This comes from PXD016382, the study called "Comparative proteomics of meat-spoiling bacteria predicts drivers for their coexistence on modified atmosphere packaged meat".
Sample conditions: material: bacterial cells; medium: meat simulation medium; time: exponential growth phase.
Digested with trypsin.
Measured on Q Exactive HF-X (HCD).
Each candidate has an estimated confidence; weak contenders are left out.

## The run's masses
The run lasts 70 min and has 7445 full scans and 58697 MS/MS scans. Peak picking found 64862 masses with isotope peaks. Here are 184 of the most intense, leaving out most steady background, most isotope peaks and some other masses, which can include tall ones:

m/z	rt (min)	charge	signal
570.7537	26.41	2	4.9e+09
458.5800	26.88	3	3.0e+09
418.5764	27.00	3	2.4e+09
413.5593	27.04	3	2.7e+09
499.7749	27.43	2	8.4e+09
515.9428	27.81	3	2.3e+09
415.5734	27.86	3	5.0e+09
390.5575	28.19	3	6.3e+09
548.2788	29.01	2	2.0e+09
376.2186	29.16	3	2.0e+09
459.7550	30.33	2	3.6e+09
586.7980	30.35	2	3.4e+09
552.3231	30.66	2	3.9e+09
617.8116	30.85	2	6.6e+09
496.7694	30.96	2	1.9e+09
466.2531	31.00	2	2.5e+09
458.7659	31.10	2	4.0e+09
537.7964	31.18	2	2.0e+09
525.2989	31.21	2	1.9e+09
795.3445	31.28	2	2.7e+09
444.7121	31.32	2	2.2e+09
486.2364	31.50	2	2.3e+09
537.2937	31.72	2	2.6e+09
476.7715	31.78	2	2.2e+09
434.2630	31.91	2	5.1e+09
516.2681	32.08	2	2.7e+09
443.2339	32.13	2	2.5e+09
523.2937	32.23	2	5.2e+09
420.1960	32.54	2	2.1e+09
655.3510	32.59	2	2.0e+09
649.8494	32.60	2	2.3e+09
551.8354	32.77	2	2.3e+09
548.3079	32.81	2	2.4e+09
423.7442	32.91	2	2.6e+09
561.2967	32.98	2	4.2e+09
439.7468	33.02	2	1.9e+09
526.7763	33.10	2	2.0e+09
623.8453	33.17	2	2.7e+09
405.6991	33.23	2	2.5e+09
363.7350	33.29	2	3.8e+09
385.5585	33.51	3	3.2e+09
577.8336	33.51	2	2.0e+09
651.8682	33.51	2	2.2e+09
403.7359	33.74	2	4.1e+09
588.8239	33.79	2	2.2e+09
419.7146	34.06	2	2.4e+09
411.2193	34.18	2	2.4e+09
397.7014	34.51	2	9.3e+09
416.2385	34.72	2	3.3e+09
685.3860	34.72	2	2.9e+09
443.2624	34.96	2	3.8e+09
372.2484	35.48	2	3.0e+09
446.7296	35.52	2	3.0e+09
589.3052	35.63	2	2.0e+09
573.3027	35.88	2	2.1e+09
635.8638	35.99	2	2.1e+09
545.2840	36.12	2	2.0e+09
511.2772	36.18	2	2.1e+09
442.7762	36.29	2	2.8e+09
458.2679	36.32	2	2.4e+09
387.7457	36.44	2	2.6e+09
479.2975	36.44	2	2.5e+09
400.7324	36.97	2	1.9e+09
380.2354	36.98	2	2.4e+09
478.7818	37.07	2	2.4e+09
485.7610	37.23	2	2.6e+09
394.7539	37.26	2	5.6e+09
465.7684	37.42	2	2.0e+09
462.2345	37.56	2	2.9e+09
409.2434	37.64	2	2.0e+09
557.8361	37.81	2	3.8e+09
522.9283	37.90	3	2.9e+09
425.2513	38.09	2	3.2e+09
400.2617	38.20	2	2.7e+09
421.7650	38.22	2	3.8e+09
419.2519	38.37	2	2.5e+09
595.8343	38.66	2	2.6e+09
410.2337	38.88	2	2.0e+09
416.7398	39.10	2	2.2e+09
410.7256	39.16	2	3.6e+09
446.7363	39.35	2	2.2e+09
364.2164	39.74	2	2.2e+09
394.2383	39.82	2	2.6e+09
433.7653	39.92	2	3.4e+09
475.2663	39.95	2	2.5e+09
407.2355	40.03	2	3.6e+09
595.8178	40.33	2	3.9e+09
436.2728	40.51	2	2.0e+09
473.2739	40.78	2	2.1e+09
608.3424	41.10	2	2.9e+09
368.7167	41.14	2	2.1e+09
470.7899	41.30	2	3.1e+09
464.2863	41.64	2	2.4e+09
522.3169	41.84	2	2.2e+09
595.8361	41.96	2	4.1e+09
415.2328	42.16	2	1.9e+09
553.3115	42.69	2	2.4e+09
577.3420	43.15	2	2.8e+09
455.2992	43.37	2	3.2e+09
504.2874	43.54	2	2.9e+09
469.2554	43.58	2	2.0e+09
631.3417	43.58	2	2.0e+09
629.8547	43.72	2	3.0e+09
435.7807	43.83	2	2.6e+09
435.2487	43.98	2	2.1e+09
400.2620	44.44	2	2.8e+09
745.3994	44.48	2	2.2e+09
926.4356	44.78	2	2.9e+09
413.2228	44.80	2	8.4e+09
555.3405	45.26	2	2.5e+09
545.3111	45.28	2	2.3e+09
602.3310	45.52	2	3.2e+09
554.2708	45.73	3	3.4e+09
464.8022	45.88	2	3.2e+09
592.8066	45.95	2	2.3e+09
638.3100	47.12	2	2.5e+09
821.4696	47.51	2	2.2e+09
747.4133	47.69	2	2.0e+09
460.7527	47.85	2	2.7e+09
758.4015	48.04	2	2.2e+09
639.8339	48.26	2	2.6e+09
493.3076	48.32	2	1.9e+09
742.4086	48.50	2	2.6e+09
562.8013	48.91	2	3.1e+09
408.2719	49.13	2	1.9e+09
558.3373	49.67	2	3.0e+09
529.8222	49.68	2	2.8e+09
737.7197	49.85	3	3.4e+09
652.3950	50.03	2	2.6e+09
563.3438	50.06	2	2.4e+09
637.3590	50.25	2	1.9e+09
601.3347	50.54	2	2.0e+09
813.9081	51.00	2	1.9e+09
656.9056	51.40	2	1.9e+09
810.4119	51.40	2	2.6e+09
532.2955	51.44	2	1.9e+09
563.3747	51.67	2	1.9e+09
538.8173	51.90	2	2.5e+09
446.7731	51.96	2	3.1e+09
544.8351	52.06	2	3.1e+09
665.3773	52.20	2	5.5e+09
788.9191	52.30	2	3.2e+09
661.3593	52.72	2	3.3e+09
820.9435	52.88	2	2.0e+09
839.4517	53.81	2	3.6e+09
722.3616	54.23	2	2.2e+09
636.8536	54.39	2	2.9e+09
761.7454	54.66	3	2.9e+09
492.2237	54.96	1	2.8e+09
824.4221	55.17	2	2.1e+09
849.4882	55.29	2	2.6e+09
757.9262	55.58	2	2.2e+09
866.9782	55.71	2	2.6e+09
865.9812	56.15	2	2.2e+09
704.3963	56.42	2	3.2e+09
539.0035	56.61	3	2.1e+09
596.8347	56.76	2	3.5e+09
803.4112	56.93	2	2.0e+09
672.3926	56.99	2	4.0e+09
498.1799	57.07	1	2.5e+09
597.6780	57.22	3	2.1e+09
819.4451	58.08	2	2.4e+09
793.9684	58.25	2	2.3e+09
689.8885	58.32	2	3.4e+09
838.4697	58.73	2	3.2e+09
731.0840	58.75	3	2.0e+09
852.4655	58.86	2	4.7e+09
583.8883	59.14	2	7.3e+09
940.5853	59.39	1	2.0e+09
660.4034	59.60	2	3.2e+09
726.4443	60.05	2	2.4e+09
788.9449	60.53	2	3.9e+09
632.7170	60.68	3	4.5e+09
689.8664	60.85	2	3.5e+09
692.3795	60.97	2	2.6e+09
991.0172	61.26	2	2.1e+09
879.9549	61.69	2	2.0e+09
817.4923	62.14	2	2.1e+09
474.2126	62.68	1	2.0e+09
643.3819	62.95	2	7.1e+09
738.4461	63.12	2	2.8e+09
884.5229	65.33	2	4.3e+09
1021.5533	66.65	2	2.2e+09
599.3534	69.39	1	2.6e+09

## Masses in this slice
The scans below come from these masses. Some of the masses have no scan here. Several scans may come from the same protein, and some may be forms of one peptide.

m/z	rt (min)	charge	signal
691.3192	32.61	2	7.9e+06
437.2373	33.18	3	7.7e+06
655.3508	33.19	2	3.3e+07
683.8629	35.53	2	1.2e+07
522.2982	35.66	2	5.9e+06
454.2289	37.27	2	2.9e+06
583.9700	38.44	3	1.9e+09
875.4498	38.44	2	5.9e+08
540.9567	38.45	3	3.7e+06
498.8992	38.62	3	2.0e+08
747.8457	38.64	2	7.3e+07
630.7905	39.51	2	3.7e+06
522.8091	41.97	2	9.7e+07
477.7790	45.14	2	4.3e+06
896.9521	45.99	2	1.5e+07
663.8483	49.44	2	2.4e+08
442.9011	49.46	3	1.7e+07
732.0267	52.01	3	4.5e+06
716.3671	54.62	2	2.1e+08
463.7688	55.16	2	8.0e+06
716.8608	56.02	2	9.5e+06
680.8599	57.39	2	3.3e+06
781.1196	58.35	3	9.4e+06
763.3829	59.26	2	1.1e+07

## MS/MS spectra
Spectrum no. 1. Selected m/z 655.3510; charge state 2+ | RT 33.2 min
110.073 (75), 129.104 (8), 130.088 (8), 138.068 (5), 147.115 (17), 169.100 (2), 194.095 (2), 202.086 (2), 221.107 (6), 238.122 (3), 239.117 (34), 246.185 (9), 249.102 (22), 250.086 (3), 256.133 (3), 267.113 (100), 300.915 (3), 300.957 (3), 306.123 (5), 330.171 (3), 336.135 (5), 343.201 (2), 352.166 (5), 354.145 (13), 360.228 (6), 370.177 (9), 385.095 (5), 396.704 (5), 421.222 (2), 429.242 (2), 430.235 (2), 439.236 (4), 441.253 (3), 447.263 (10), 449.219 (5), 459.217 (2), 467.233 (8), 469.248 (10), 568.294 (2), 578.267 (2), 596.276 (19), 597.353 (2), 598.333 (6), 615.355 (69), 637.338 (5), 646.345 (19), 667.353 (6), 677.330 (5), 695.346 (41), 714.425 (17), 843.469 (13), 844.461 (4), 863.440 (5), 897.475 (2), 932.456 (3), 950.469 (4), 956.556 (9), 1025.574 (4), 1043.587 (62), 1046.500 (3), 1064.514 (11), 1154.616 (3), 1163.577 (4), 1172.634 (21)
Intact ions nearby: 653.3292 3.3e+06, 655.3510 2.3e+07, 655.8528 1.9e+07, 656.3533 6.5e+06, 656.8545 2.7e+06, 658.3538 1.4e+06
Suggested sequence: HESLEVPASNVK (near certain, 99%)
Protein: Small ribosomal subunit protein uS8 (rpsH, A0A1D2LJB2)
Peaks accounted for:
ion	m/z
y1	147.12
y2	246.19
y3	360.23
y4	447.26
y6	615.36
y7	714.43
y8	843.47
y9	956.56
y10	1043.59
y11	1172.63
b2	267.11
b3	354.15
b4	467.23
b5	596.28
b6	695.35
b7 2+	396.70
b8	863.44
b9	950.47
b10	1064.51
b11	1163.58
y1-H2O	129.10
y1-NH3	130.09
y3-NH3	343.20
y4-NH3	430.24
y6-NH3	598.33
y10-H2O	1025.57
y11-H2O	1154.62
b2-H2O	249.10
b3-H2O	336.14
b4-H2O	449.22
b5-H2O	578.27
b6-H2O	677.33
b9-H2O	932.46
b10-H2O	1046.50
a2	239.12
a4	439.24
a6	667.35
p-H2O 2+	646.35
internal PA	169.10
internal SN	202.09
internal PAS-H2O	238.12
internal PAS	256.13
internal ESL	330.17
internal PASN	370.18
internal SLEV	429.24
internal ESLE	459.22
internal PASNV	469.25
immonium H	110.07

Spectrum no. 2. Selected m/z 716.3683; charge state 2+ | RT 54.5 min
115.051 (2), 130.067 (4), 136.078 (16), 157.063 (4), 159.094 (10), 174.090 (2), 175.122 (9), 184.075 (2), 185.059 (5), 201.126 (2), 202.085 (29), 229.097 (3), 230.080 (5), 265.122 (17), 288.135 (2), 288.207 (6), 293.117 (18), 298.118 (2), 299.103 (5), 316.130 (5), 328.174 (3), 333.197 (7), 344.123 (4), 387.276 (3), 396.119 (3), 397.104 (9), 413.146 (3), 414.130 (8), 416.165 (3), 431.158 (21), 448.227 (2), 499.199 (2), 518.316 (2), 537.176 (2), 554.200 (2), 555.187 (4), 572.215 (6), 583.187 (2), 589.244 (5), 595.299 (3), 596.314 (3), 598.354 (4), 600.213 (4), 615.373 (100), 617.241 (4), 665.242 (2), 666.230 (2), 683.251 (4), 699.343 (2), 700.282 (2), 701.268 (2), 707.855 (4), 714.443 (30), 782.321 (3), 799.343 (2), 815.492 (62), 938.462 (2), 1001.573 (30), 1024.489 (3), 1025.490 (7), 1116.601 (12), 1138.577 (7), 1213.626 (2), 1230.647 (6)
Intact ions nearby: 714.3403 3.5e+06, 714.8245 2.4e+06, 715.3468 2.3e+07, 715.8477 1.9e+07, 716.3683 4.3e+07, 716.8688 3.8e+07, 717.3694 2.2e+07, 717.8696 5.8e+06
Suggested sequence: SNNDWTVPMVIR (near certain, 99%)
Protein: Alpha-ketoacid dehydrogenase subunit beta (CNY62_01965, A0A1D2K762)
Peaks accounted for:
ion	m/z
y1	175.12
y2	288.21
y3	387.28
y4	518.32
y5	615.37
y6	714.44
y7	815.49
y8	1001.57
y9	1116.60
y10	1230.65
b2	202.09
b3	316.13
b4	431.16
b5	617.24
y10-NH3	1213.63
b2-H2O	184.08
b2-NH3	185.06
b3-H2O	298.12
b3-NH3	299.10
b4-H2O	413.15
b4-NH3	414.13
b5-NH3	600.21
b6-H2O	700.28
b6-NH3	701.27
b7-H2O	799.34
a2	174.09
a3	288.14
a5	589.24
p-NH3 2+	707.86
internal TV	201.13
internal NN	229.10
internal ND	230.08
internal VPM	328.17
internal NND	344.12
internal NDW	416.17
immonium W	159.09

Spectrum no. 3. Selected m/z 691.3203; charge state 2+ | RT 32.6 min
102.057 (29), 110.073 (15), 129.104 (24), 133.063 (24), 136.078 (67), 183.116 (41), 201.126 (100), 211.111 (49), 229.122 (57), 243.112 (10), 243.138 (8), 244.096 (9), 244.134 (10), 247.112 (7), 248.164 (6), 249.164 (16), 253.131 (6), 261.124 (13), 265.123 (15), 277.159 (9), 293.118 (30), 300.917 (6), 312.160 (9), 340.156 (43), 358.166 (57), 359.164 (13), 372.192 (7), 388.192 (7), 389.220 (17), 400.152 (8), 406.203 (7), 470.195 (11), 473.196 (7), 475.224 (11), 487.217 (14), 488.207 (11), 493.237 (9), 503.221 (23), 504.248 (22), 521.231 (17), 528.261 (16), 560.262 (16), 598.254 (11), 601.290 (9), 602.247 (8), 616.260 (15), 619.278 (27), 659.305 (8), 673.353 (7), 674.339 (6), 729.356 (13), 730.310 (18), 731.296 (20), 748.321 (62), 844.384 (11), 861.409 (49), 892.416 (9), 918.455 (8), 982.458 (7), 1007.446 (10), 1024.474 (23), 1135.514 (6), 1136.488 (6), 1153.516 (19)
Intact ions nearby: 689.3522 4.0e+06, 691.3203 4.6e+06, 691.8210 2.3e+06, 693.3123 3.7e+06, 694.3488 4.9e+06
Suggested sequence: EVEYIEDDKQN (near certain, 99%)
Protein: Small ribosomal subunit protein uS8 (rpsH, A0A1D2LJB2)
Peaks accounted for:
ion	m/z
y1	133.06
y2	261.12
y3	389.22
y4	504.25
y5	619.28
y6	748.32
y7	861.41
y8	1024.47
y9	1153.52
b2	229.12
b3	358.17
b4	521.23
y2-H2O	243.11
y2-NH3	244.10
y3-NH3	372.19
y4-NH3	487.22
y5-NH3	602.25
y6-H2O	730.31
y6-NH3	731.30
y7-NH3	844.38
y8-NH3	1007.45
y9-H2O	1135.51
y9-NH3	1136.49
b2-H2O	211.11
b3-H2O	340.16
b4-H2O	503.22
a1	102.06
a2	201.13
a4	493.24
internal IE	243.14
internal DK	244.13
internal YI-CO	249.16
internal EY-CO	265.12
internal YI	277.16
internal EY	293.12
internal DDK	359.16
internal EYI-H2O	388.19
internal EYI	406.20
internal IEDD	473.20
internal EDDK	488.21
immonium Y	136.08

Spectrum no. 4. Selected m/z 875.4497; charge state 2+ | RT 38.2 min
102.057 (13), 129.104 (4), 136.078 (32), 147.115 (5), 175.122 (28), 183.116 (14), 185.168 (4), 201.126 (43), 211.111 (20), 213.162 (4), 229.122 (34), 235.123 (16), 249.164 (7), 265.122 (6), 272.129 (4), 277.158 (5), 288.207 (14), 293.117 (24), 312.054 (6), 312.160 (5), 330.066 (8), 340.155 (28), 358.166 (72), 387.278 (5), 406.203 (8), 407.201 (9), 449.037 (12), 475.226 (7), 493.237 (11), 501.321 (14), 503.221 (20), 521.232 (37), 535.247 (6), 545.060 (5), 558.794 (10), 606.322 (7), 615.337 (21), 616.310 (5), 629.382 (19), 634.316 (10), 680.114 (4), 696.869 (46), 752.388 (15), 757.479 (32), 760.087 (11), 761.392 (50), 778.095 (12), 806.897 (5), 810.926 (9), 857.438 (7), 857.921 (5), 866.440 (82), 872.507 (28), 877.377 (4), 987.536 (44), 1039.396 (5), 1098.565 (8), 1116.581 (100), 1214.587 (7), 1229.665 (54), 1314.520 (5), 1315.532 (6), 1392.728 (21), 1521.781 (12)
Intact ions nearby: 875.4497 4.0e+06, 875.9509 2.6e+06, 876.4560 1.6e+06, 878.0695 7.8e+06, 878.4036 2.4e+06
Compared with scan 3, the neutral mass is about 368.26 Da heavier. The peaks in common include scan 3's b2, b3 and b4. Moved by the same mass: that scan's y1 to 501.32 (y4 here), y2 to 629.38 (y5 here), y3 to 757.48 (y6 here), y4 to 872.51 (y7 here), y5 to 987.54 (y8 here).
Suggested sequence: EVEYIEDDKQNVIR (near certain, 99%)
Protein: Small ribosomal subunit protein uS8 (rpsH, A0A1D2LJB2)
Peaks accounted for:
ion	m/z
y1	175.12
y2	288.21
y3	387.28
y4	501.32
y5	629.38
y6	757.48
y7	872.51
y8	987.54
y9	1116.58
y9 2+	558.79
y10	1229.67
y10 2+	615.34
y11	1392.73
y11 2+	696.87
y12	1521.78
y12 2+	761.39
y13 2+	810.93
b2	229.12
b3	358.17
b4	521.23
b5	634.32
y9-H2O	1098.57
y12-H2O 2+	752.39
b2-H2O	211.11
b3-H2O	340.16
b4-H2O	503.22
b5-H2O	616.31
a1	102.06
a2	201.13
a4	493.24
a5	606.32
p-H2O 2+	866.44
internal VI-CO	185.17
internal VI	213.16
internal YI-CO	249.16
internal EY-CO	265.12
internal YI	277.16
internal EY	293.12
internal EYI	406.20
internal EYIE	535.25
immonium Y	136.08

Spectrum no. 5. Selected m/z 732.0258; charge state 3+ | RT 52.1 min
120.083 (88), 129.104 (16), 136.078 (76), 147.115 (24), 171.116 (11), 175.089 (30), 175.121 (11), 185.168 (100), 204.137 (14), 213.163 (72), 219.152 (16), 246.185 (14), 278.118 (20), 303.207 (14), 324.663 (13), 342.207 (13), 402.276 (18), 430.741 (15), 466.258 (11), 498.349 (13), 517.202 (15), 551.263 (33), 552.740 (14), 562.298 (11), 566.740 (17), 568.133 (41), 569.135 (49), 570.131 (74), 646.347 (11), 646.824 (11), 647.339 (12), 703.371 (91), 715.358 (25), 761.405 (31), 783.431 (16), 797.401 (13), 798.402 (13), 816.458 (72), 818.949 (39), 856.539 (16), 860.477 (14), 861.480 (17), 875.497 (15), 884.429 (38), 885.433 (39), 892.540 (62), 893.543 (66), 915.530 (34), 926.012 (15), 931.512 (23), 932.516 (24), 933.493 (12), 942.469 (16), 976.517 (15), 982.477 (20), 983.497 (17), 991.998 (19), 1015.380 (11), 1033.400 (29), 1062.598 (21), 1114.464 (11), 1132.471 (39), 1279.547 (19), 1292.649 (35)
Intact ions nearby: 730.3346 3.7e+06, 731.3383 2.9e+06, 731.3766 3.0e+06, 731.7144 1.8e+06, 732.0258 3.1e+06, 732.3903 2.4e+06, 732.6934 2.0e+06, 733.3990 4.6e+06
Suggested sequence: EEMERDENVFVLGEDVGVK (near certain, 99%)
Protein: Alpha-ketoacid dehydrogenase subunit beta (CNY62_01965, A0A1D2K762)
Peaks accounted for:
ion	m/z
y1	147.12
y2	246.19
y3	303.21
y4	402.28
y6	646.35
y7	703.37
y8	816.46
y9	915.53
y10	1062.60
b8	1033.40
b8 2+	517.20
b9	1132.47
b9 2+	566.74
b10	1279.55
y1-H2O	129.10
b9-H2O	1114.46
immonium F	120.08
Further peaks fit a co-eluting peptide: NAHDLPIVAYNVSGEYAMVK [z=3] - b5 551.26, b7 761.41, y7 797.40, b8 860.48, y8 884.43, b9 931.51, y9 983.50

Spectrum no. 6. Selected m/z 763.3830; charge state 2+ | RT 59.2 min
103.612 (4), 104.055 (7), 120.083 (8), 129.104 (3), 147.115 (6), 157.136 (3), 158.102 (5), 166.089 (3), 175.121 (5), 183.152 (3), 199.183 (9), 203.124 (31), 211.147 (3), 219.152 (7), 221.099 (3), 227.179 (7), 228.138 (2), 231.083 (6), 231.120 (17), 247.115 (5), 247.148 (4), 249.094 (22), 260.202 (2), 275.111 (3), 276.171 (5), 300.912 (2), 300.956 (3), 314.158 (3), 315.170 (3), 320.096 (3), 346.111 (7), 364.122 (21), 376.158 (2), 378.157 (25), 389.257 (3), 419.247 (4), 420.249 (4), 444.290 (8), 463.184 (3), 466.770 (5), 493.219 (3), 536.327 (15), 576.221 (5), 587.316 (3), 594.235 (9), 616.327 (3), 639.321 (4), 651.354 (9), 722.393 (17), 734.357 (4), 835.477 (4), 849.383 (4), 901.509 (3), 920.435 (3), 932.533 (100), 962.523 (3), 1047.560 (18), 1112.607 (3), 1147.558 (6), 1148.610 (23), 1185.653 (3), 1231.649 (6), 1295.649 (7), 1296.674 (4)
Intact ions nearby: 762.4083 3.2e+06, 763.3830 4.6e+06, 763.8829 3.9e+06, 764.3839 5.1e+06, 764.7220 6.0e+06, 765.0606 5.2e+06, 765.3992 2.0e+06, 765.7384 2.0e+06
Suggested sequence: MVM(+15.99)TDPIADFLTR (near certain, 98%)
Protein: Small ribosomal subunit protein uS8 (rpsH, A0A1D2LJB2)
Peaks accounted for:
ion	m/z
y1	175.12
y2	276.17
y3	389.26
y4	536.33
y5	651.35
y6	722.39
y7	835.48
y8	932.53
y8 2+	466.77
y9	1047.56
y10	1148.61
y11	1295.65
b2	231.12
b3	378.16
b5	594.24
y11-CH4SO	1231.65
y11-H2O 2+	639.32
b3-CH4SO	314.16
b5-H2O	576.22
a2	203.12
internal PI-CO	183.15
internal PI	211.15
internal M(+15.99)T-CO	221.10
internal M(+15.99)T-H2O	231.08
internal VM(+15.99)	247.12
internal M(+15.99)T	249.09
internal M(+15.99)TD-H2O	346.11
internal M(+15.99)TD	364.12
immonium M	104.06
immonium F	120.08

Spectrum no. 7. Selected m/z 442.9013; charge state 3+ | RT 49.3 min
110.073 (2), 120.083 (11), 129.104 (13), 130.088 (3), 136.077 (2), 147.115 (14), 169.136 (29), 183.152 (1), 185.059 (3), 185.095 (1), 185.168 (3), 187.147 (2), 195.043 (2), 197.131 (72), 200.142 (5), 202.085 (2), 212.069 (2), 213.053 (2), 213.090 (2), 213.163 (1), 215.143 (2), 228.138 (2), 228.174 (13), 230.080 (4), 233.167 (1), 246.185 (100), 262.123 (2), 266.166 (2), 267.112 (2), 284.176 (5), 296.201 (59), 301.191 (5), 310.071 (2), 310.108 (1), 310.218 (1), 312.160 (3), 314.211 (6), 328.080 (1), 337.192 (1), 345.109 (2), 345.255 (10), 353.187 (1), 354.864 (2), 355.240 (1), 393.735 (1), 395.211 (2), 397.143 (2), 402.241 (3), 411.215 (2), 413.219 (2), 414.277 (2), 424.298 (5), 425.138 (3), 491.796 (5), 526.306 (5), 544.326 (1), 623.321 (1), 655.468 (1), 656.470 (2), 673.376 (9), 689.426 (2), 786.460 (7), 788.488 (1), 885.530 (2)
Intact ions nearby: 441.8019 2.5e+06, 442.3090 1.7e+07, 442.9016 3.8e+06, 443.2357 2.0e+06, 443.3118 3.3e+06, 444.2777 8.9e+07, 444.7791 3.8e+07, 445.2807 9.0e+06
Suggested sequence: DNDPVLFLEHK (near certain, 99%)
Protein: Alpha-ketoacid dehydrogenase subunit beta (CNY62_01965, A0A1D2K762)
Peaks accounted for:
ion	m/z
y1	147.12
y2	284.18
y3	413.22
y4	526.31
y5	673.38
y5 2+	337.19
y6	786.46
y6 2+	393.74
y7	885.53
y8 2+	491.80
b2	230.08
b3	345.11
y1-H2O	129.10
y1-NH3	130.09
y2-H2O	266.17
y3-H2O	395.21
b2-H2O	212.07
b2-NH3	213.05
b3-NH3	328.08
b4-NH3	425.14
a2	202.09
immonium H	110.07
immonium F	120.08

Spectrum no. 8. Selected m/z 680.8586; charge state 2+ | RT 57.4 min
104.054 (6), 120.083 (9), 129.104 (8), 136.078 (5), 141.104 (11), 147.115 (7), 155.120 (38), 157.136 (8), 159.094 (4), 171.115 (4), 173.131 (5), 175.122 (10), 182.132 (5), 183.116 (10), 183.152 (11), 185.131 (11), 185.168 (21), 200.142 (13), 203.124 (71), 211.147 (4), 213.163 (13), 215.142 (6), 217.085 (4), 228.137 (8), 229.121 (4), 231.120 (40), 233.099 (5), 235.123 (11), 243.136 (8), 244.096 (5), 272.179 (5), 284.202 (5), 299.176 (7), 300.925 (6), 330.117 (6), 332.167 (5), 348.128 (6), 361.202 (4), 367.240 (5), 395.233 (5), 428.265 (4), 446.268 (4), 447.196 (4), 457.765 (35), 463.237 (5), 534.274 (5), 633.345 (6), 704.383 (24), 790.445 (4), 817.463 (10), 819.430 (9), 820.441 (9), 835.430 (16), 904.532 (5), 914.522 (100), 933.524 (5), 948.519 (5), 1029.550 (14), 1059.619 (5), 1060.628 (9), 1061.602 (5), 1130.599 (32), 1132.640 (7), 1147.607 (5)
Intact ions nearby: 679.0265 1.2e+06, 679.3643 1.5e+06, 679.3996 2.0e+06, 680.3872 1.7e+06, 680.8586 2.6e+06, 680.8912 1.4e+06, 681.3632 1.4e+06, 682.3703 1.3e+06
Suggested sequence: VMTDPIAD(-18.01)FLTR (toss-up, 50%) or VMTDPIADFLT(-18.01)R (toss-up, 40%) or none of these (long shot, 10%)
Localization is not certain.
Protein: Small ribosomal subunit protein uS8 (rpsH, A0A1D2LJB2)
Peaks accounted for (top candidate):
ion	m/z
y1	175.12
y5	633.35
y6	704.38
y7	817.46
y8	914.52
y8 2+	457.77
y9	1029.55
y10	1130.60
b2	231.12
b3	332.17
b4	447.20
a2	203.12
internal IA-CO	157.14
internal PI-CO	183.15
internal IA	185.13
internal PI	211.15
internal LT	215.14
internal TD	217.09
internal MT	233.10
internal MTD-H2O	330.12
internal MTD	348.13
immonium M	104.05
immonium F	120.08

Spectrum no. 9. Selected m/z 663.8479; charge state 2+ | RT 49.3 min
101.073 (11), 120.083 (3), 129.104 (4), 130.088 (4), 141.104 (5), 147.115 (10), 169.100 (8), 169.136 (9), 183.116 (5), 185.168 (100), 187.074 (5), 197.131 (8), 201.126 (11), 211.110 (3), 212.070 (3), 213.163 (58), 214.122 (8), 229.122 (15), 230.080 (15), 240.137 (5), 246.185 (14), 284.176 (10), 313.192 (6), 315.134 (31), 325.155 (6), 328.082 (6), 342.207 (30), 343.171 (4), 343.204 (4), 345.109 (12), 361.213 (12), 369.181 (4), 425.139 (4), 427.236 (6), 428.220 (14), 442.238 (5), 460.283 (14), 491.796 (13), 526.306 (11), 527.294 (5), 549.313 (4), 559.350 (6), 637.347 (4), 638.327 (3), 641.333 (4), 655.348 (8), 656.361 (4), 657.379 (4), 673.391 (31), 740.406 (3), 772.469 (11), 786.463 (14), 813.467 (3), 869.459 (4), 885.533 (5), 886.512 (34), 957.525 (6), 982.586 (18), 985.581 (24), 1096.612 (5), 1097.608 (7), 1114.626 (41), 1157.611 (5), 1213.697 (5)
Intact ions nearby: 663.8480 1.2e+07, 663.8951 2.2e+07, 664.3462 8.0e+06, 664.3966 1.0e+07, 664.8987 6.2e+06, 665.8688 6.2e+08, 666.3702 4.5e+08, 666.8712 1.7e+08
The same neutral mass as scan 7, in a different charge state and at about the same time. Shared peaks include scan 7's b2, b3, y1, y2, y4, y6, y7 and y8 2+.
Suggested sequence: DNDPVLFLEHK (near certain, 99%)
Protein: Alpha-ketoacid dehydrogenase subunit beta (CNY62_01965, A0A1D2K762)
Peaks accounted for:
ion	m/z
y1	147.12
y2	284.18
y4	526.31
y6	786.46
y7	885.53
y8	982.59
y8 2+	491.80
y9	1097.61
y9 2+	549.31
b2	230.08
b3	345.11
y1-H2O	129.10
y1-NH3	130.09
b2-H2O	212.07
b3-NH3	328.08
b4-NH3	425.14
immonium F	120.08
Further peaks fit a co-eluting peptide: IVEVNVNVVDVK [z=2] - b2 213.16, y2 246.19, b3 342.21, y3 361.21, y4 460.28, y5 559.35, y7 772.47, y8 886.51, y9 985.58, y10 1114.63, y11 1213.70

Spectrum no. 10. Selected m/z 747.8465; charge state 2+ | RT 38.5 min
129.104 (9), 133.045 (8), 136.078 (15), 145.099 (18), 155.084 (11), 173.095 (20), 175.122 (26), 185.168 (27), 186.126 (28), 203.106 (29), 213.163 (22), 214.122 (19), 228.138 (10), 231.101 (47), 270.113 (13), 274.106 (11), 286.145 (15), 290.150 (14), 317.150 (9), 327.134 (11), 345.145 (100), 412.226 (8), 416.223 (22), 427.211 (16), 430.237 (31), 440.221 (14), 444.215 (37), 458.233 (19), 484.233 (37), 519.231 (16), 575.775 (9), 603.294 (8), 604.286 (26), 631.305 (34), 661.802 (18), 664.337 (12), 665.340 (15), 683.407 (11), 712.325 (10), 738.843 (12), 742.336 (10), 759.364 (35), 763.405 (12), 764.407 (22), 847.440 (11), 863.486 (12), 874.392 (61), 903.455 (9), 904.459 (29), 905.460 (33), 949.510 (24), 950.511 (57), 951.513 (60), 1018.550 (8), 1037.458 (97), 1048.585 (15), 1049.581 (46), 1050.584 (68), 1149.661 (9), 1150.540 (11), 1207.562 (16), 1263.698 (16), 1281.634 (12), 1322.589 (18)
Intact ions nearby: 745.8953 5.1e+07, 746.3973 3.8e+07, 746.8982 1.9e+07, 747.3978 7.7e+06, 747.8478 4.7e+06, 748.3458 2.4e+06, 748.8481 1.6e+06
Suggested sequence: ATDGLYDQFGHDR (near certain, 99%)
Protein: Alpha-ketoacid dehydrogenase subunit beta (CNY62_01965, A0A1D2K762)
Peaks accounted for:
ion	m/z
y1	175.12
y2	290.15
y3	427.21
y4	484.23
y5	631.31
y6	759.36
y7	874.39
y8	1037.46
y8 2+	519.23
y9	1150.54
y9 2+	575.78
y10	1207.56
y10 2+	604.29
y11	1322.59
y11 2+	661.80
y12 2+	712.33
b2	173.10
b4	345.15
b5	458.23
y6-NH3	742.34
b2-H2O	155.08
b3-H2O	270.11
b4-H2O	327.13
b5-H2O	440.22
a2	145.10
a4	317.15
a5	430.24
p-H2O 2+	738.84
internal TDG	274.11
internal DGL	286.15
immonium Y	136.08

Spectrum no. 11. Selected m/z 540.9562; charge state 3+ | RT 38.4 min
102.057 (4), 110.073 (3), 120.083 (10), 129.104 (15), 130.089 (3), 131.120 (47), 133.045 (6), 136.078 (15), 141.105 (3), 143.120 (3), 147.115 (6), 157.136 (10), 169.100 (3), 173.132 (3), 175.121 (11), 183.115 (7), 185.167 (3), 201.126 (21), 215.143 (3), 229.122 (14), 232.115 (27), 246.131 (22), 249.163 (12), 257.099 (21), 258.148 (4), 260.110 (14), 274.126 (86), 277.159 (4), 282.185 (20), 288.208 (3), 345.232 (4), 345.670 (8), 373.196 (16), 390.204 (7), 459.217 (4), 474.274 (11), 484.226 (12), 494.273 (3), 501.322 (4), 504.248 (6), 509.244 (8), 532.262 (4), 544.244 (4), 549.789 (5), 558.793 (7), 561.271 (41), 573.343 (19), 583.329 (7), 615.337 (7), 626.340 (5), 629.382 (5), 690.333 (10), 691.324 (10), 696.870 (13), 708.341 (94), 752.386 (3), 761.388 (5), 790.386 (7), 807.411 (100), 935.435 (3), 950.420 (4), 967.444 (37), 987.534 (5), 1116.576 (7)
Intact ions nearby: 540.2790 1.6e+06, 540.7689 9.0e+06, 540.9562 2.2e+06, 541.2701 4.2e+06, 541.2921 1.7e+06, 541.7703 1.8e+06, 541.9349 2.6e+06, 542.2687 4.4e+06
Compared with scan 4, the neutral mass is about 129.04 Da lighter. The two peak together, so the shorter may have broken off the longer in the ion source. The peaks in common include scan 4's y4, y5, y8, y9, y9 2+, y10 2+, y11 2+ and y12 2+. Shifted by that mass: scan 4's b3 to 229.12 (b2 here).
Suggested sequence: VEYIEDDKQNVIR (very likely, 90%)
Protein: Small ribosomal subunit protein uS8 (rpsH, A0A1D2LJB2)
Peaks accounted for:
ion	m/z
y1	175.12
y2	288.21
y4	501.32
y5	629.38
y8	987.53
y8 2+	494.27
y9	1116.58
y9 2+	558.79
y10 2+	615.34
y11 2+	696.87
y12 2+	761.39
b2	229.12
y9-H2O 2+	549.79
y12-H2O 2+	752.39
a2	201.13
immonium E	102.06
immonium Y	136.08

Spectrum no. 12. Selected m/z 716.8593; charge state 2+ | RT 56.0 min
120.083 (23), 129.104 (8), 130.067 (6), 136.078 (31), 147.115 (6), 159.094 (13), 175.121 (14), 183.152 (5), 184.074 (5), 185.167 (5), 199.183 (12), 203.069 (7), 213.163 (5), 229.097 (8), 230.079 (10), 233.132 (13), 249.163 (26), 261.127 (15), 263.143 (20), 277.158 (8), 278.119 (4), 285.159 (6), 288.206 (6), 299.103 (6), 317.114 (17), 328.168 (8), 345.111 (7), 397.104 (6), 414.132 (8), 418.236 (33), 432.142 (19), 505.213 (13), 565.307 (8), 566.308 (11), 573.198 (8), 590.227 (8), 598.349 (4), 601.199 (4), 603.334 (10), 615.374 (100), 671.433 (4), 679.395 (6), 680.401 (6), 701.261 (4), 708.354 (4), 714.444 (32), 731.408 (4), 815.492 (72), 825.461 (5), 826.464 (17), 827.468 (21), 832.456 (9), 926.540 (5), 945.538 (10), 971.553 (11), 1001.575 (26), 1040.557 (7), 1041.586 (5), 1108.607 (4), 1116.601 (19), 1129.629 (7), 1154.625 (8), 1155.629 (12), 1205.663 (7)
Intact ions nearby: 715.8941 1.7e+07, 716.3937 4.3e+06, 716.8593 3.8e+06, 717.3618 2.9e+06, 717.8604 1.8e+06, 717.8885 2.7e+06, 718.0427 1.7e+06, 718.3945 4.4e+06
Against scan 2, this peptide measures about 0.98 Da heavier. Recurring here: scan 2's y1, y2, y5, y6, y7, y8 and y9. Shifted by that mass: that scan's b2 to 203.07, b3 to 317.11, b4 to 432.14.
Suggested sequence: SN(+0.98)NDWTVPMVIR (very likely, 85%) or SNN(+0.98)DWTVPMVIR (long shot, 15%)
Localization is not certain.
Protein: Alpha-ketoacid dehydrogenase subunit beta (CNY62_01965, A0A1D2K762)
Peaks accounted for (top candidate):
ion	m/z
y1	175.12
y2	288.21
y5	615.37
y6	714.44
y7	815.49
y8	1001.58
y9	1116.60
b2	203.07
b3	317.11
b4	432.14
y5-NH3	598.35
b3-H2O	299.10
b4-H2O	414.13
b5-NH3	601.20
b6-H2O	701.26
internal VI-CO	185.17
internal VI	213.16
internal N(+0.98)N	230.08
internal N(+0.98)ND	345.11
immonium W	159.09

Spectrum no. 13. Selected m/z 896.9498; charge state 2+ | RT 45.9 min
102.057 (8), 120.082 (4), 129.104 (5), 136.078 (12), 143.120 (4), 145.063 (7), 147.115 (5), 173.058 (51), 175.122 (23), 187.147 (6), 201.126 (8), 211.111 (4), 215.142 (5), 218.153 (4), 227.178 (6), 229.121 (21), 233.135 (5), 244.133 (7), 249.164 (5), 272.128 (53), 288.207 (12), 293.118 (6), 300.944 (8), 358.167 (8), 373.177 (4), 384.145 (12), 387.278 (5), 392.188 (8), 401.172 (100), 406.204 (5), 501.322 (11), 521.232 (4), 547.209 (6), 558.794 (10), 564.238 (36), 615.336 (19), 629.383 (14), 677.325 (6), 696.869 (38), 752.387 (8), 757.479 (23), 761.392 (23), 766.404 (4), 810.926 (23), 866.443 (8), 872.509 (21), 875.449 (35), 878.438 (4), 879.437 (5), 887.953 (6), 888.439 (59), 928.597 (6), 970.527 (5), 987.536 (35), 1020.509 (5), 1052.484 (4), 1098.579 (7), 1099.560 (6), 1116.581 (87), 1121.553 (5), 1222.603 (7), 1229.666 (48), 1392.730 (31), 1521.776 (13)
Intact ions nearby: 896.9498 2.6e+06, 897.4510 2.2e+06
Against scan 4, this peptide measures about 43.00 Da heavier. Shared peaks include that scan's y9 2+, y10, y10 2+, y11, y11 2+, y12, y12 2+ and y13 2+. Moved by the same mass: scan 4's b2 to 272.13, b3 to 401.17, b4 to 564.24, b5 to 677.33.
Suggested sequence: (+43.01)-EVEYIEDDKQNVIR (very likely, 90%)
Protein: Small ribosomal subunit protein uS8 (rpsH, A0A1D2LJB2)
Peaks accounted for:
ion	m/z
y1	175.12
y2	288.21
y3	387.28
y4	501.32
y5	629.38
y6	757.48
y7	872.51
y8	987.54
y9	1116.58
y9 2+	558.79
y10	1229.67
y10 2+	615.34
y11	1392.73
y11 2+	696.87
y12	1521.78
y12 2+	761.39
y13 2+	810.93
b1	173.06
b2	272.13
b3	401.17
b4	564.24
b5	677.33
y9-H2O	1098.58
y9-NH3	1099.56
y12-H2O 2+	752.39
a1	145.06
a2	244.13
a3	373.18
p-H2O 2+	887.95
p-NH3 2+	888.44
internal VE-CO	201.13
internal VE-H2O	211.11
internal VE	229.12
internal EY	293.12
internal IED	358.17
internal VEY	392.19
internal EYI	406.20
internal YIED	521.23
immonium E	102.06
immonium Y	136.08

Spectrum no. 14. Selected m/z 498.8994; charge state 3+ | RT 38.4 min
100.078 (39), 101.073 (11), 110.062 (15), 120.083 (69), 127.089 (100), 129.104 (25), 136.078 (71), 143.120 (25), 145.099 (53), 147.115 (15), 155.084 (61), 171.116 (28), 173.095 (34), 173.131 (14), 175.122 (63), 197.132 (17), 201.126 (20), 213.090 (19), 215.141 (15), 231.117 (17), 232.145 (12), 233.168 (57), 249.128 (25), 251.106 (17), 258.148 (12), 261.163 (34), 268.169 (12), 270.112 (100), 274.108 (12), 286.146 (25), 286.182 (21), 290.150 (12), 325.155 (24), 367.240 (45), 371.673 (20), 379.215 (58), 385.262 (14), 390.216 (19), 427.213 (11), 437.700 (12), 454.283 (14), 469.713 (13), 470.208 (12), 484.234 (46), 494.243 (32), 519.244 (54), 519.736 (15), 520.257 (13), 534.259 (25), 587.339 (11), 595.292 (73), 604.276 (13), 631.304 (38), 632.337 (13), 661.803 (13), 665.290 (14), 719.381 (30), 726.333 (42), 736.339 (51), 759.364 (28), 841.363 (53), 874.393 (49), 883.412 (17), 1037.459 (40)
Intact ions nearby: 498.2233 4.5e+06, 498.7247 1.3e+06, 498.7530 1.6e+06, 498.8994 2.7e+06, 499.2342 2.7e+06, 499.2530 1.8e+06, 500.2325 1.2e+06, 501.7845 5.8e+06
The same neutral mass as scan 10, in a different charge state and at about the same time. The peaks in common include that scan's y2, y3, y4, y5, y6, y7, y8 and y11 2+.
Suggested sequence: ATDGLYDQFGHDR (near certain, 99%)
Protein: Alpha-ketoacid dehydrogenase subunit beta (CNY62_01965, A0A1D2K762)
Peaks accounted for:
ion	m/z
y1	175.12
y2	290.15
y3	427.21
y4	484.23
y5	631.30
y6	759.36
y7	874.39
y7 2+	437.70
y8	1037.46
y11 2+	661.80
b2	173.10
y6-NH3 2+	371.67
b2-H2O	155.08
b3-H2O	270.11
a2	145.10
internal TDG	274.11
internal DGL	286.15
immonium Q	101.07
immonium F	120.08
immonium Y	136.08
Further peaks fit a co-eluting peptide: GPDMTDFGR [z=2] - y2 232.15, y3 379.22, y4 494.24, y5 595.29, y6 726.33, y7 841.36

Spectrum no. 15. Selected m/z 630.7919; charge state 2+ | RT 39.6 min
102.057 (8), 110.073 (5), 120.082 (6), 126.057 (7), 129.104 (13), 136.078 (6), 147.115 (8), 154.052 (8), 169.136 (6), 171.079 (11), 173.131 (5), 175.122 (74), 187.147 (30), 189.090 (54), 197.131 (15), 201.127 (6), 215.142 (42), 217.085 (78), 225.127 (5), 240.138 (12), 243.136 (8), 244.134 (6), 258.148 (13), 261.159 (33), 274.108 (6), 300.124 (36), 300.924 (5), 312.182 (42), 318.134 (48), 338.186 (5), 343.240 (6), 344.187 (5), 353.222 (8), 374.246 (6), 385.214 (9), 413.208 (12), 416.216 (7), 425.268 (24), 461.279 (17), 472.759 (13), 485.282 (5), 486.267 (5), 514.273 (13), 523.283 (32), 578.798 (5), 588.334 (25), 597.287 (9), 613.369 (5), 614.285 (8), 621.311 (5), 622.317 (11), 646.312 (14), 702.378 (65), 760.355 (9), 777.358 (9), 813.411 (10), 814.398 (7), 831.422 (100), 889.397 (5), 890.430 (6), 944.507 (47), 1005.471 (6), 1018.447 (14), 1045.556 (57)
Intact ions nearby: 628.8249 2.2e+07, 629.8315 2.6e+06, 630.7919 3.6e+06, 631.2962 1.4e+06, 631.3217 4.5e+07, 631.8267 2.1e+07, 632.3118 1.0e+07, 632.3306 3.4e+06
Suggested sequence: EIEEYC(+57.02)VYR (near certain, 99%)
Protein: Putative TetR family transcriptional regulator (BTBSAS_140061, A0A1D2KRU2)
Peaks accounted for:
ion	m/z
y1	175.12
y2	338.19
y4	597.29
y5	760.36
y6	889.40
y7	1018.45
b2	243.14
b2-H2O	225.13
a1	102.06
a2	215.14
a3	344.19
immonium Y	136.08
Further peaks fit a co-eluting peptide: SETLENYIHR [z=2] - b2 217.09, y2 312.18, b3 318.13, y3 425.27, y4 588.33, y5 702.38, y6 831.42, y7 944.51, y8 1045.56

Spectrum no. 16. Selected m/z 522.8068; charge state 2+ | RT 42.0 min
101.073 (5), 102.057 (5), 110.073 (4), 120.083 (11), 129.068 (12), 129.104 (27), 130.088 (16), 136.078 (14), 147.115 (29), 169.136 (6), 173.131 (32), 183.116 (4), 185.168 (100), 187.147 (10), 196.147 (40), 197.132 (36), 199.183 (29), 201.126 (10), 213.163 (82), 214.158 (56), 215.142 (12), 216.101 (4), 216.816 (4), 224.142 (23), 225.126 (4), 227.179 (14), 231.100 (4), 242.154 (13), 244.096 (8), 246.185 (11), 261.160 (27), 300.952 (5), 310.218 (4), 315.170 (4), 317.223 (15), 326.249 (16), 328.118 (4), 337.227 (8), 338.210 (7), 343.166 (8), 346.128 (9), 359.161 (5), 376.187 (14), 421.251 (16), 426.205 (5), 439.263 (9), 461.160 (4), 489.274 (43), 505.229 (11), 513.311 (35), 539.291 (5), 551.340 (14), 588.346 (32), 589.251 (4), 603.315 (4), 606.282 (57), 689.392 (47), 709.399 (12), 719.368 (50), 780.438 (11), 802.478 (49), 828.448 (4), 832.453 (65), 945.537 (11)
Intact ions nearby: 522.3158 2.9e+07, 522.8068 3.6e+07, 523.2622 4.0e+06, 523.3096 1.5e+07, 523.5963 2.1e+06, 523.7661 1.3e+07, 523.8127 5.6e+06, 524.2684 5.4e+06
Suggested sequence: VLLITEDNK (near certain, 99%)
Protein: Alpha-ketoacid dehydrogenase subunit beta (CNY62_01965, A0A1D2K762)
Peaks accounted for:
ion	m/z
y1	147.12
y2	261.16
y3	376.19
y4	505.23
y5	606.28
y6	719.37
y7	832.45
y8	945.54
b2	213.16
b3	326.25
y1-H2O	129.10
y1-NH3	130.09
y3-NH3	359.16
y5-NH3	589.25
a2	185.17
internal TED-H2O	328.12
internal TED	346.13
immonium E	102.06
Further peaks fit a co-eluting peptide: QILTVGDAVK [z=2] - b2 242.15, y2 246.19, y3 317.22, y5 489.27, y6 588.35, y7 689.39, y8 802.48

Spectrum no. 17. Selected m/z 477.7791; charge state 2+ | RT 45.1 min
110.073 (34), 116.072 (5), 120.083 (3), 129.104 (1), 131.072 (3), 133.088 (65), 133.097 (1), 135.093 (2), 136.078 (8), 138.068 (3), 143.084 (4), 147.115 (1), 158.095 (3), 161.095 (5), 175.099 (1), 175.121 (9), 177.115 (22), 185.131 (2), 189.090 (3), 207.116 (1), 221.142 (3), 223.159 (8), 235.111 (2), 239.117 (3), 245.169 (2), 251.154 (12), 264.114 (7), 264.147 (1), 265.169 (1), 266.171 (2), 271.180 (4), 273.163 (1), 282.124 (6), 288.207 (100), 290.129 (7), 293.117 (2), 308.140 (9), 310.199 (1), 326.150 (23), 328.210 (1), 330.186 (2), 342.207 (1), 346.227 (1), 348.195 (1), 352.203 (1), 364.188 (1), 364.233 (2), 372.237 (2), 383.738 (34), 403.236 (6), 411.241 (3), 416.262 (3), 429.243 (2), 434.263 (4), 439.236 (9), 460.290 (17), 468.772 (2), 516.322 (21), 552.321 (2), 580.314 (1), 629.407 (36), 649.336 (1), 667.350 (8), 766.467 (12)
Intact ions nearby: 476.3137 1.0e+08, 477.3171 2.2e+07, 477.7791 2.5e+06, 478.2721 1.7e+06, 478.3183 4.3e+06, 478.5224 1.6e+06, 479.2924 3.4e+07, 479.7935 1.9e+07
Suggested sequence: STHLLDLR (near certain, 99%)
Protein: Alpha-ketoacid dehydrogenase subunit beta (CNY62_01965, A0A1D2K762)
Peaks accounted for:
ion	m/z
y1	175.12
y2	288.21
y3	403.24
y4	516.32
y5	629.41
y6	766.47
y6 2+	383.74
y7 2+	434.26
b2	189.09
b3	326.15
b4	439.24
b5	552.32
b6	667.35
y1-NH3	158.10
y2-NH3	271.18
b3-H2O	308.14
b6-H2O	649.34
a2	161.10
a4	411.24
p-H2O 2+	468.77
internal HL-CO	223.16
internal TH	239.12
internal HL	251.15
internal LLD	342.21
internal THL	352.20
immonium H	110.07

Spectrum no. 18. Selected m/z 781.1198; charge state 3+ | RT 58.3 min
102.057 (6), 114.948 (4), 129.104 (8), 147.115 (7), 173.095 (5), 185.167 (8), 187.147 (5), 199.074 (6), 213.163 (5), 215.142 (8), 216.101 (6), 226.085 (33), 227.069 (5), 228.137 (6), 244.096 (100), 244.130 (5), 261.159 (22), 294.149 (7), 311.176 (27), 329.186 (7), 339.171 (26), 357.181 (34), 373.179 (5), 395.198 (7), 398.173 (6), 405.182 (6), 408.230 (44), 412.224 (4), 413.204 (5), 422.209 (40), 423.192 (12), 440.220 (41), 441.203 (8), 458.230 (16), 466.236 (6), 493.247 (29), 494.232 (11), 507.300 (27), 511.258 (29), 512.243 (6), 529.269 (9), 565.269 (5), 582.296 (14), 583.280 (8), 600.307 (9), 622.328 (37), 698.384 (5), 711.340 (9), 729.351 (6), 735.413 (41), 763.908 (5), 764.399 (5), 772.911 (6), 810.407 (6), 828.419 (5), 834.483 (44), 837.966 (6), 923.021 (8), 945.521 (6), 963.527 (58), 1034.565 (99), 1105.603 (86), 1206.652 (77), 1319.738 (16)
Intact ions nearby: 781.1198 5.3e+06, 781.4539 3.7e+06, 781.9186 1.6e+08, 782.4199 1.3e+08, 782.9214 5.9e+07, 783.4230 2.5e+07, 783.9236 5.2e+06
Suggested sequence: VLNGLGIAIVSTSNGLLTDKEAR (toss-up, 60%) or none of these (toss-up, 40%)
Protein: Small ribosomal subunit protein uS8 (rpsH, A0A1D2LJB2), if the peptide is right
Peaks accounted for:
ion	m/z
y8	945.52
y16 2+	837.97
y18 2+	923.02
b2	213.16
y5-H2O	600.31
a2	185.17

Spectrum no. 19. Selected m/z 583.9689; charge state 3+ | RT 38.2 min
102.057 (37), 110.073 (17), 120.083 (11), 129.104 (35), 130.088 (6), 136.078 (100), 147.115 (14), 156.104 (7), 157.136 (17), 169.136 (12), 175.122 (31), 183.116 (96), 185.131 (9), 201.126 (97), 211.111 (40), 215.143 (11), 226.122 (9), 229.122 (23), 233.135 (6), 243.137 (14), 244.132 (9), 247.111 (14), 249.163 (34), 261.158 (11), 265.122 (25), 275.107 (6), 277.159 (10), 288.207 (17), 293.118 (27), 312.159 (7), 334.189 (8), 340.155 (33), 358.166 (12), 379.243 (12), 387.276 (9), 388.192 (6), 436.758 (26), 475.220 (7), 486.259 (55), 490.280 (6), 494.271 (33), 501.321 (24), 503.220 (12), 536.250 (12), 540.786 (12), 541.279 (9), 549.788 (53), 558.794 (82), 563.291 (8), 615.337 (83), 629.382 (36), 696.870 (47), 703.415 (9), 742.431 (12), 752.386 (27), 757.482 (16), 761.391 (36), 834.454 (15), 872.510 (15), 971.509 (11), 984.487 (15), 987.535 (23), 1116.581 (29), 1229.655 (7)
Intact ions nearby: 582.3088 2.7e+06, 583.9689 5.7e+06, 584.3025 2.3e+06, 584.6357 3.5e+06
Same neutral mass as scan 4, at another charge and at about the same time. Recurring here: that scan's y7, y8, y9, y9 2+, y10, y10 2+, y11 2+ and y12 2+.
Suggested sequence: EVEYIEDDKQNVIR (near certain, 99%)
Protein: Small ribosomal subunit protein uS8 (rpsH, A0A1D2LJB2)
Peaks accounted for:
ion	m/z
y1	175.12
y2	288.21
y3	387.28
y4	501.32
y5	629.38
y6	757.48
y6 2+	379.24
y7	872.51
y7 2+	436.76
y8	987.54
y8 2+	494.27
y9	1116.58
y9 2+	558.79
y10	1229.66
y10 2+	615.34
y11 2+	696.87
y12 2+	761.39
b2	229.12
b3	358.17
y9-H2O 2+	549.79
y12-H2O 2+	752.39
b2-H2O	211.11
b3-H2O	340.16
b4-H2O	503.22
a1	102.06
a2	201.13
internal IE-CO	215.14
internal IE	243.14
internal DK	244.13
internal YI-CO	249.16
internal EY-CO	265.12
internal EY-H2O	275.11
internal YI	277.16
internal EY	293.12
immonium Y	136.08

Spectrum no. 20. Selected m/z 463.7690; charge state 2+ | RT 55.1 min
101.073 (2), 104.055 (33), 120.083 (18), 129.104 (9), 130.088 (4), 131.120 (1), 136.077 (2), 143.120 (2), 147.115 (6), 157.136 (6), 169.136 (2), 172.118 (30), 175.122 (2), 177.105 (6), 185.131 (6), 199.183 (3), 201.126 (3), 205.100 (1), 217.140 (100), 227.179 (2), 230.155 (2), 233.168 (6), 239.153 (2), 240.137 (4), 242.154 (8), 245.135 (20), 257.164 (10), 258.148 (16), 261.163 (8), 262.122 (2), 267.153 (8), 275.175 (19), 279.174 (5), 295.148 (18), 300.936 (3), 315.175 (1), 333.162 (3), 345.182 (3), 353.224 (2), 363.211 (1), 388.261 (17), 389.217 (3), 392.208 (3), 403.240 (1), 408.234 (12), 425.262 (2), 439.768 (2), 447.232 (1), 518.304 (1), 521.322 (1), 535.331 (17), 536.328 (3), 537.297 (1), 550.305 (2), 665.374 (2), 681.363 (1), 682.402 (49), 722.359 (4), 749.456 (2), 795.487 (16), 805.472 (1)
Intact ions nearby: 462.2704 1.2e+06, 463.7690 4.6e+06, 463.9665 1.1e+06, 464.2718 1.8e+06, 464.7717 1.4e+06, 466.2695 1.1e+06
Suggested sequence: MLFFIQK (near certain, 99%)
Protein: Putative TetR family transcriptional regulator (BTBSAS_140061, A0A1D2KRU2)
Peaks accounted for:
ion	m/z
y1	147.12
y2	275.18
y3	388.26
y4	535.33
y5	682.40
y6	795.49
b2	245.14
b3	392.21
y1-H2O	129.10
y1-NH3	130.09
y2-H2O	257.16
y2-NH3	258.15
y4-NH3	518.30
y5-NH3	665.37
a2	217.14
internal LF-CO	233.17
internal IQ	242.15
internal LF	261.16
internal FF-CO	267.15
internal FF	295.15
internal LFF	408.23
internal LFFI	521.32
immonium Q	101.07
immonium M	104.06
immonium F	120.08

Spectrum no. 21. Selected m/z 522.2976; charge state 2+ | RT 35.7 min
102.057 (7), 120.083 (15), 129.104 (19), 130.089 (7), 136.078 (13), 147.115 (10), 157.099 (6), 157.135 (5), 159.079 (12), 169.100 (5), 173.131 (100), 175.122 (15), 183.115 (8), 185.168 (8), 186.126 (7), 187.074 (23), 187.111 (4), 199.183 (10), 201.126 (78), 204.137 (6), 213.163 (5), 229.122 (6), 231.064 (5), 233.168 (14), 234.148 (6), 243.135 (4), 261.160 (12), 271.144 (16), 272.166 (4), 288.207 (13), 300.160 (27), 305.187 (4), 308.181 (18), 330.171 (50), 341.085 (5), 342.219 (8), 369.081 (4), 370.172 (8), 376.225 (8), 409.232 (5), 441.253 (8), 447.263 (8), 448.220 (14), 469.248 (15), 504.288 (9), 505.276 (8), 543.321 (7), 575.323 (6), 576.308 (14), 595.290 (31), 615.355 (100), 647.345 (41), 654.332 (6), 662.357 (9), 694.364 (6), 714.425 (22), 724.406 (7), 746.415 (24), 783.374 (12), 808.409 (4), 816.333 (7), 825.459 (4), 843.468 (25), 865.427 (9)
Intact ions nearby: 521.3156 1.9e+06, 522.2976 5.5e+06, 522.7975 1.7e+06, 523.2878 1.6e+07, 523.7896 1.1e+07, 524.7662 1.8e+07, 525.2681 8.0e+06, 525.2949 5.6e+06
Against scan 1, this peptide measures about 266.11 Da lighter. The peaks in common include scan 1's y1, y4, y6, y7 and y8. Moved by the same mass: scan 1's b4 to 201.13 (b2 here), b5 to 330.17 (b3 here).
Suggested sequence: SLEVPASNVK (near certain, 99%)
Protein: Small ribosomal subunit protein uS8 (rpsH, A0A1D2LJB2)
Peaks accounted for:
ion	m/z
y1	147.12
y4	447.26
y6	615.36
y6 2+	308.18
y7	714.43
y8	843.47
b2	201.13
b3	330.17
y1-H2O	129.10
y1-NH3	130.09
y3-H2O	342.22
y8-H2O	825.46
b2-H2O	183.12
a2	173.13
internal AS	159.08
internal PA	169.10
internal EV	229.12
internal LE	243.14
internal PASNV	469.25
immonium E	102.06

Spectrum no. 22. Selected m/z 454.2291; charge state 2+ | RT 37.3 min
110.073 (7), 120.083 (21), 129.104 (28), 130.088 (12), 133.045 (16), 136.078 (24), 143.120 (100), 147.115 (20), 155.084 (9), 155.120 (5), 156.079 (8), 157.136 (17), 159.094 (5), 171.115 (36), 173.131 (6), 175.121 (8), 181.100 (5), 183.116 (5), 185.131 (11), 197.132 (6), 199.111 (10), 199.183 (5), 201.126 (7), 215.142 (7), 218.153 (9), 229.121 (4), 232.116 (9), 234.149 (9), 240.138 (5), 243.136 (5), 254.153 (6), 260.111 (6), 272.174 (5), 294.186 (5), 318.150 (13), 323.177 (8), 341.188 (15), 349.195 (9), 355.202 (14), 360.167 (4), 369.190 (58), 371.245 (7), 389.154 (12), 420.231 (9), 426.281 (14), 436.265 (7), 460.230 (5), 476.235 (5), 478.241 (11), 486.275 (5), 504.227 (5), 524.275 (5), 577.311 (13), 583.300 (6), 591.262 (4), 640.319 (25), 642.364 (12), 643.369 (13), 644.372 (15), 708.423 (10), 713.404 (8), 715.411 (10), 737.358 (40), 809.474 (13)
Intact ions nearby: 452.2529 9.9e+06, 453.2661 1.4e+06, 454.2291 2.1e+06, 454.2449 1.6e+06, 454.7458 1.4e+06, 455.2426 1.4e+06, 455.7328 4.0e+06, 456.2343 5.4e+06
Suggested sequence: GLC(+57.02)VEMAK (near certain, 99%)
Protein: Alpha-ketoacid dehydrogenase subunit beta (CNY62_01965, A0A1D2K762)
Peaks accounted for:
ion	m/z
y1	147.12
y2	218.15
y3	349.20
y4	478.24
y5	577.31
b2	171.12
y1-H2O	129.10
y1-NH3	130.09
y2-NH3	201.13
y4-H2O	460.23
y6-H2O 2+	360.17
a2	143.12
internal C(+57.02)VE	389.15
immonium C(cam)	133.05

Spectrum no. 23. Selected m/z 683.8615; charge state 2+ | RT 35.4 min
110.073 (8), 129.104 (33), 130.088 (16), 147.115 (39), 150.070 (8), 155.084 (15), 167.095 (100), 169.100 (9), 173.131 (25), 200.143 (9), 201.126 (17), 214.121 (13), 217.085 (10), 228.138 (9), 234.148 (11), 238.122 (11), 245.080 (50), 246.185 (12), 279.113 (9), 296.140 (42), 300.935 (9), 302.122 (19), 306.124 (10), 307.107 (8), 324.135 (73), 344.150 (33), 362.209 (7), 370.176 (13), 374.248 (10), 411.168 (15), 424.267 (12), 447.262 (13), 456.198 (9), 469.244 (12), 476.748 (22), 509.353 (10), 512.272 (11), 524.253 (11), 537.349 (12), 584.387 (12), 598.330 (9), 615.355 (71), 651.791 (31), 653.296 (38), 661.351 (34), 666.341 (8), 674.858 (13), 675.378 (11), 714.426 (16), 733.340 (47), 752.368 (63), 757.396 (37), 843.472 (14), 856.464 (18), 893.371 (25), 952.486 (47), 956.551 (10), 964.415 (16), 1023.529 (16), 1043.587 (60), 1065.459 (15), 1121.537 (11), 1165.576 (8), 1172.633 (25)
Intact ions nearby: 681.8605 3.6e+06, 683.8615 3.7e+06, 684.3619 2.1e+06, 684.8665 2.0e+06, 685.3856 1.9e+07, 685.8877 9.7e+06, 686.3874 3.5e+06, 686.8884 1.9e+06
Suggested sequence: H(+57.02)ESLEVPASNVK (toss-up, 45%) or (+57.02)-HESLEVPASNVK (toss-up, 40%)
Localization is not certain.
Protein: Small ribosomal subunit protein uS8 (rpsH, A0A1D2LJB2)
Peaks accounted for (top candidate):
ion	m/z
y1	147.12
y2	246.19
y4	447.26
y6	615.36
y7	714.43
y8	843.47
y9	956.55
y10	1043.59
y11	1172.63
b2	324.14
b3	411.17
b4	524.25
b5	653.30
b6	752.37
b10	1121.54
y1-H2O	129.10
y1-NH3	130.09
y6-NH3	598.33
b2-H2O	306.12
a1	167.10
a2	296.14
p-H2O 2+	674.86
internal PA	169.10
internal SL-CO	173.13
internal SL	201.13
internal NV	214.12
internal ES	217.09
internal PASN	370.18
internal PASNV	469.24
immonium H	110.07

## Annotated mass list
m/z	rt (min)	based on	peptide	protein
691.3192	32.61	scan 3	EVEYIEDDKQN	rpsH
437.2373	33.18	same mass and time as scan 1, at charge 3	HESLEVPASNVK	rpsH
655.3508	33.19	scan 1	HESLEVPASNVK	rpsH
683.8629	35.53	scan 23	H(+57.02)ESLEVPASNVK (site uncertain)	rpsH
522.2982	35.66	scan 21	SLEVPASNVK	rpsH
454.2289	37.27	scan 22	GLC(+57.02)VEMAK	Alpha-ketoacid dehydrogenase subunit beta (A0A1D2K762)
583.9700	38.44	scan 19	EVEYIEDDKQNVIR	rpsH
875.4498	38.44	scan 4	EVEYIEDDKQNVIR	rpsH
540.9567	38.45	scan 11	VEYIEDDKQNVIR	rpsH
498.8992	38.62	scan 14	ATDGLYDQFGHDR	Alpha-ketoacid dehydrogenase subunit beta (A0A1D2K762)
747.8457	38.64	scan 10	ATDGLYDQFGHDR	Alpha-ketoacid dehydrogenase subunit beta (A0A1D2K762)
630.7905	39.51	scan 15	EIEEYC(+57.02)VYR	Putative TetR family transcriptional regulator (A0A1D2KRU2)
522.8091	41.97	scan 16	VLLITEDNK	Alpha-ketoacid dehydrogenase subunit beta (A0A1D2K762)
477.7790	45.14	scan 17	STHLLDLR	Alpha-ketoacid dehydrogenase subunit beta (A0A1D2K762)
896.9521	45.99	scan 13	(+43.01)-EVEYIEDDKQNVIR	rpsH
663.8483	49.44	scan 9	DNDPVLFLEHK	Alpha-ketoacid dehydrogenase subunit beta (A0A1D2K762)
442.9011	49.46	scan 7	DNDPVLFLEHK	Alpha-ketoacid dehydrogenase subunit beta (A0A1D2K762)
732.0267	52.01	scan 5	EEMERDENVFVLGEDVGVK	Alpha-ketoacid dehydrogenase subunit beta (A0A1D2K762)
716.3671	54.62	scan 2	SNNDWTVPMVIR	Alpha-ketoacid dehydrogenase subunit beta (A0A1D2K762)
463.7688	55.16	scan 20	MLFFIQK	Putative TetR family transcriptional regulator (A0A1D2KRU2)
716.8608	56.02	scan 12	SN(+0.98)NDWTVPMVIR (site uncertain)	Alpha-ketoacid dehydrogenase subunit beta (A0A1D2K762)
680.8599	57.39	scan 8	VMTDPIAD(-18.01)FLTR (site uncertain)	rpsH
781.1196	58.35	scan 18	VLNGLGIAIVSTSNGLLTDKEAR (uncertain)	rpsH, if the peptide is right
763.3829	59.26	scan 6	MVM(+15.99)TDPIADFLTR	rpsH

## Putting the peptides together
- Scans 1, 3, 4, 6, 8, 11, 13, 19, 21 and 23: 7 peptides of Small ribosomal subunit protein uS8 (rpsH, A0A1D2LJB2). These scans cover residues 1-13, 22-33 and 48-61 of its 132 residues. Scan 18 may belong here too.
- Scans 2, 5, 7, 9, 10, 12, 14, 16, 17 and 22: 7 peptides of Alpha-ketoacid dehydrogenase subunit beta (CNY62_01965, A0A1D2K762). These scans cover residues 16-34, 40-52, 105-116, 164-174, 211-218, 230-237 and 257-265 of its 327 residues.
- Scans 15 and 20: 2 peptides of Putative TetR family transcriptional regulator (BTBSAS_140061, A0A1D2KRU2). These scans cover residues 246-252 and 280-288 of its 298 residues.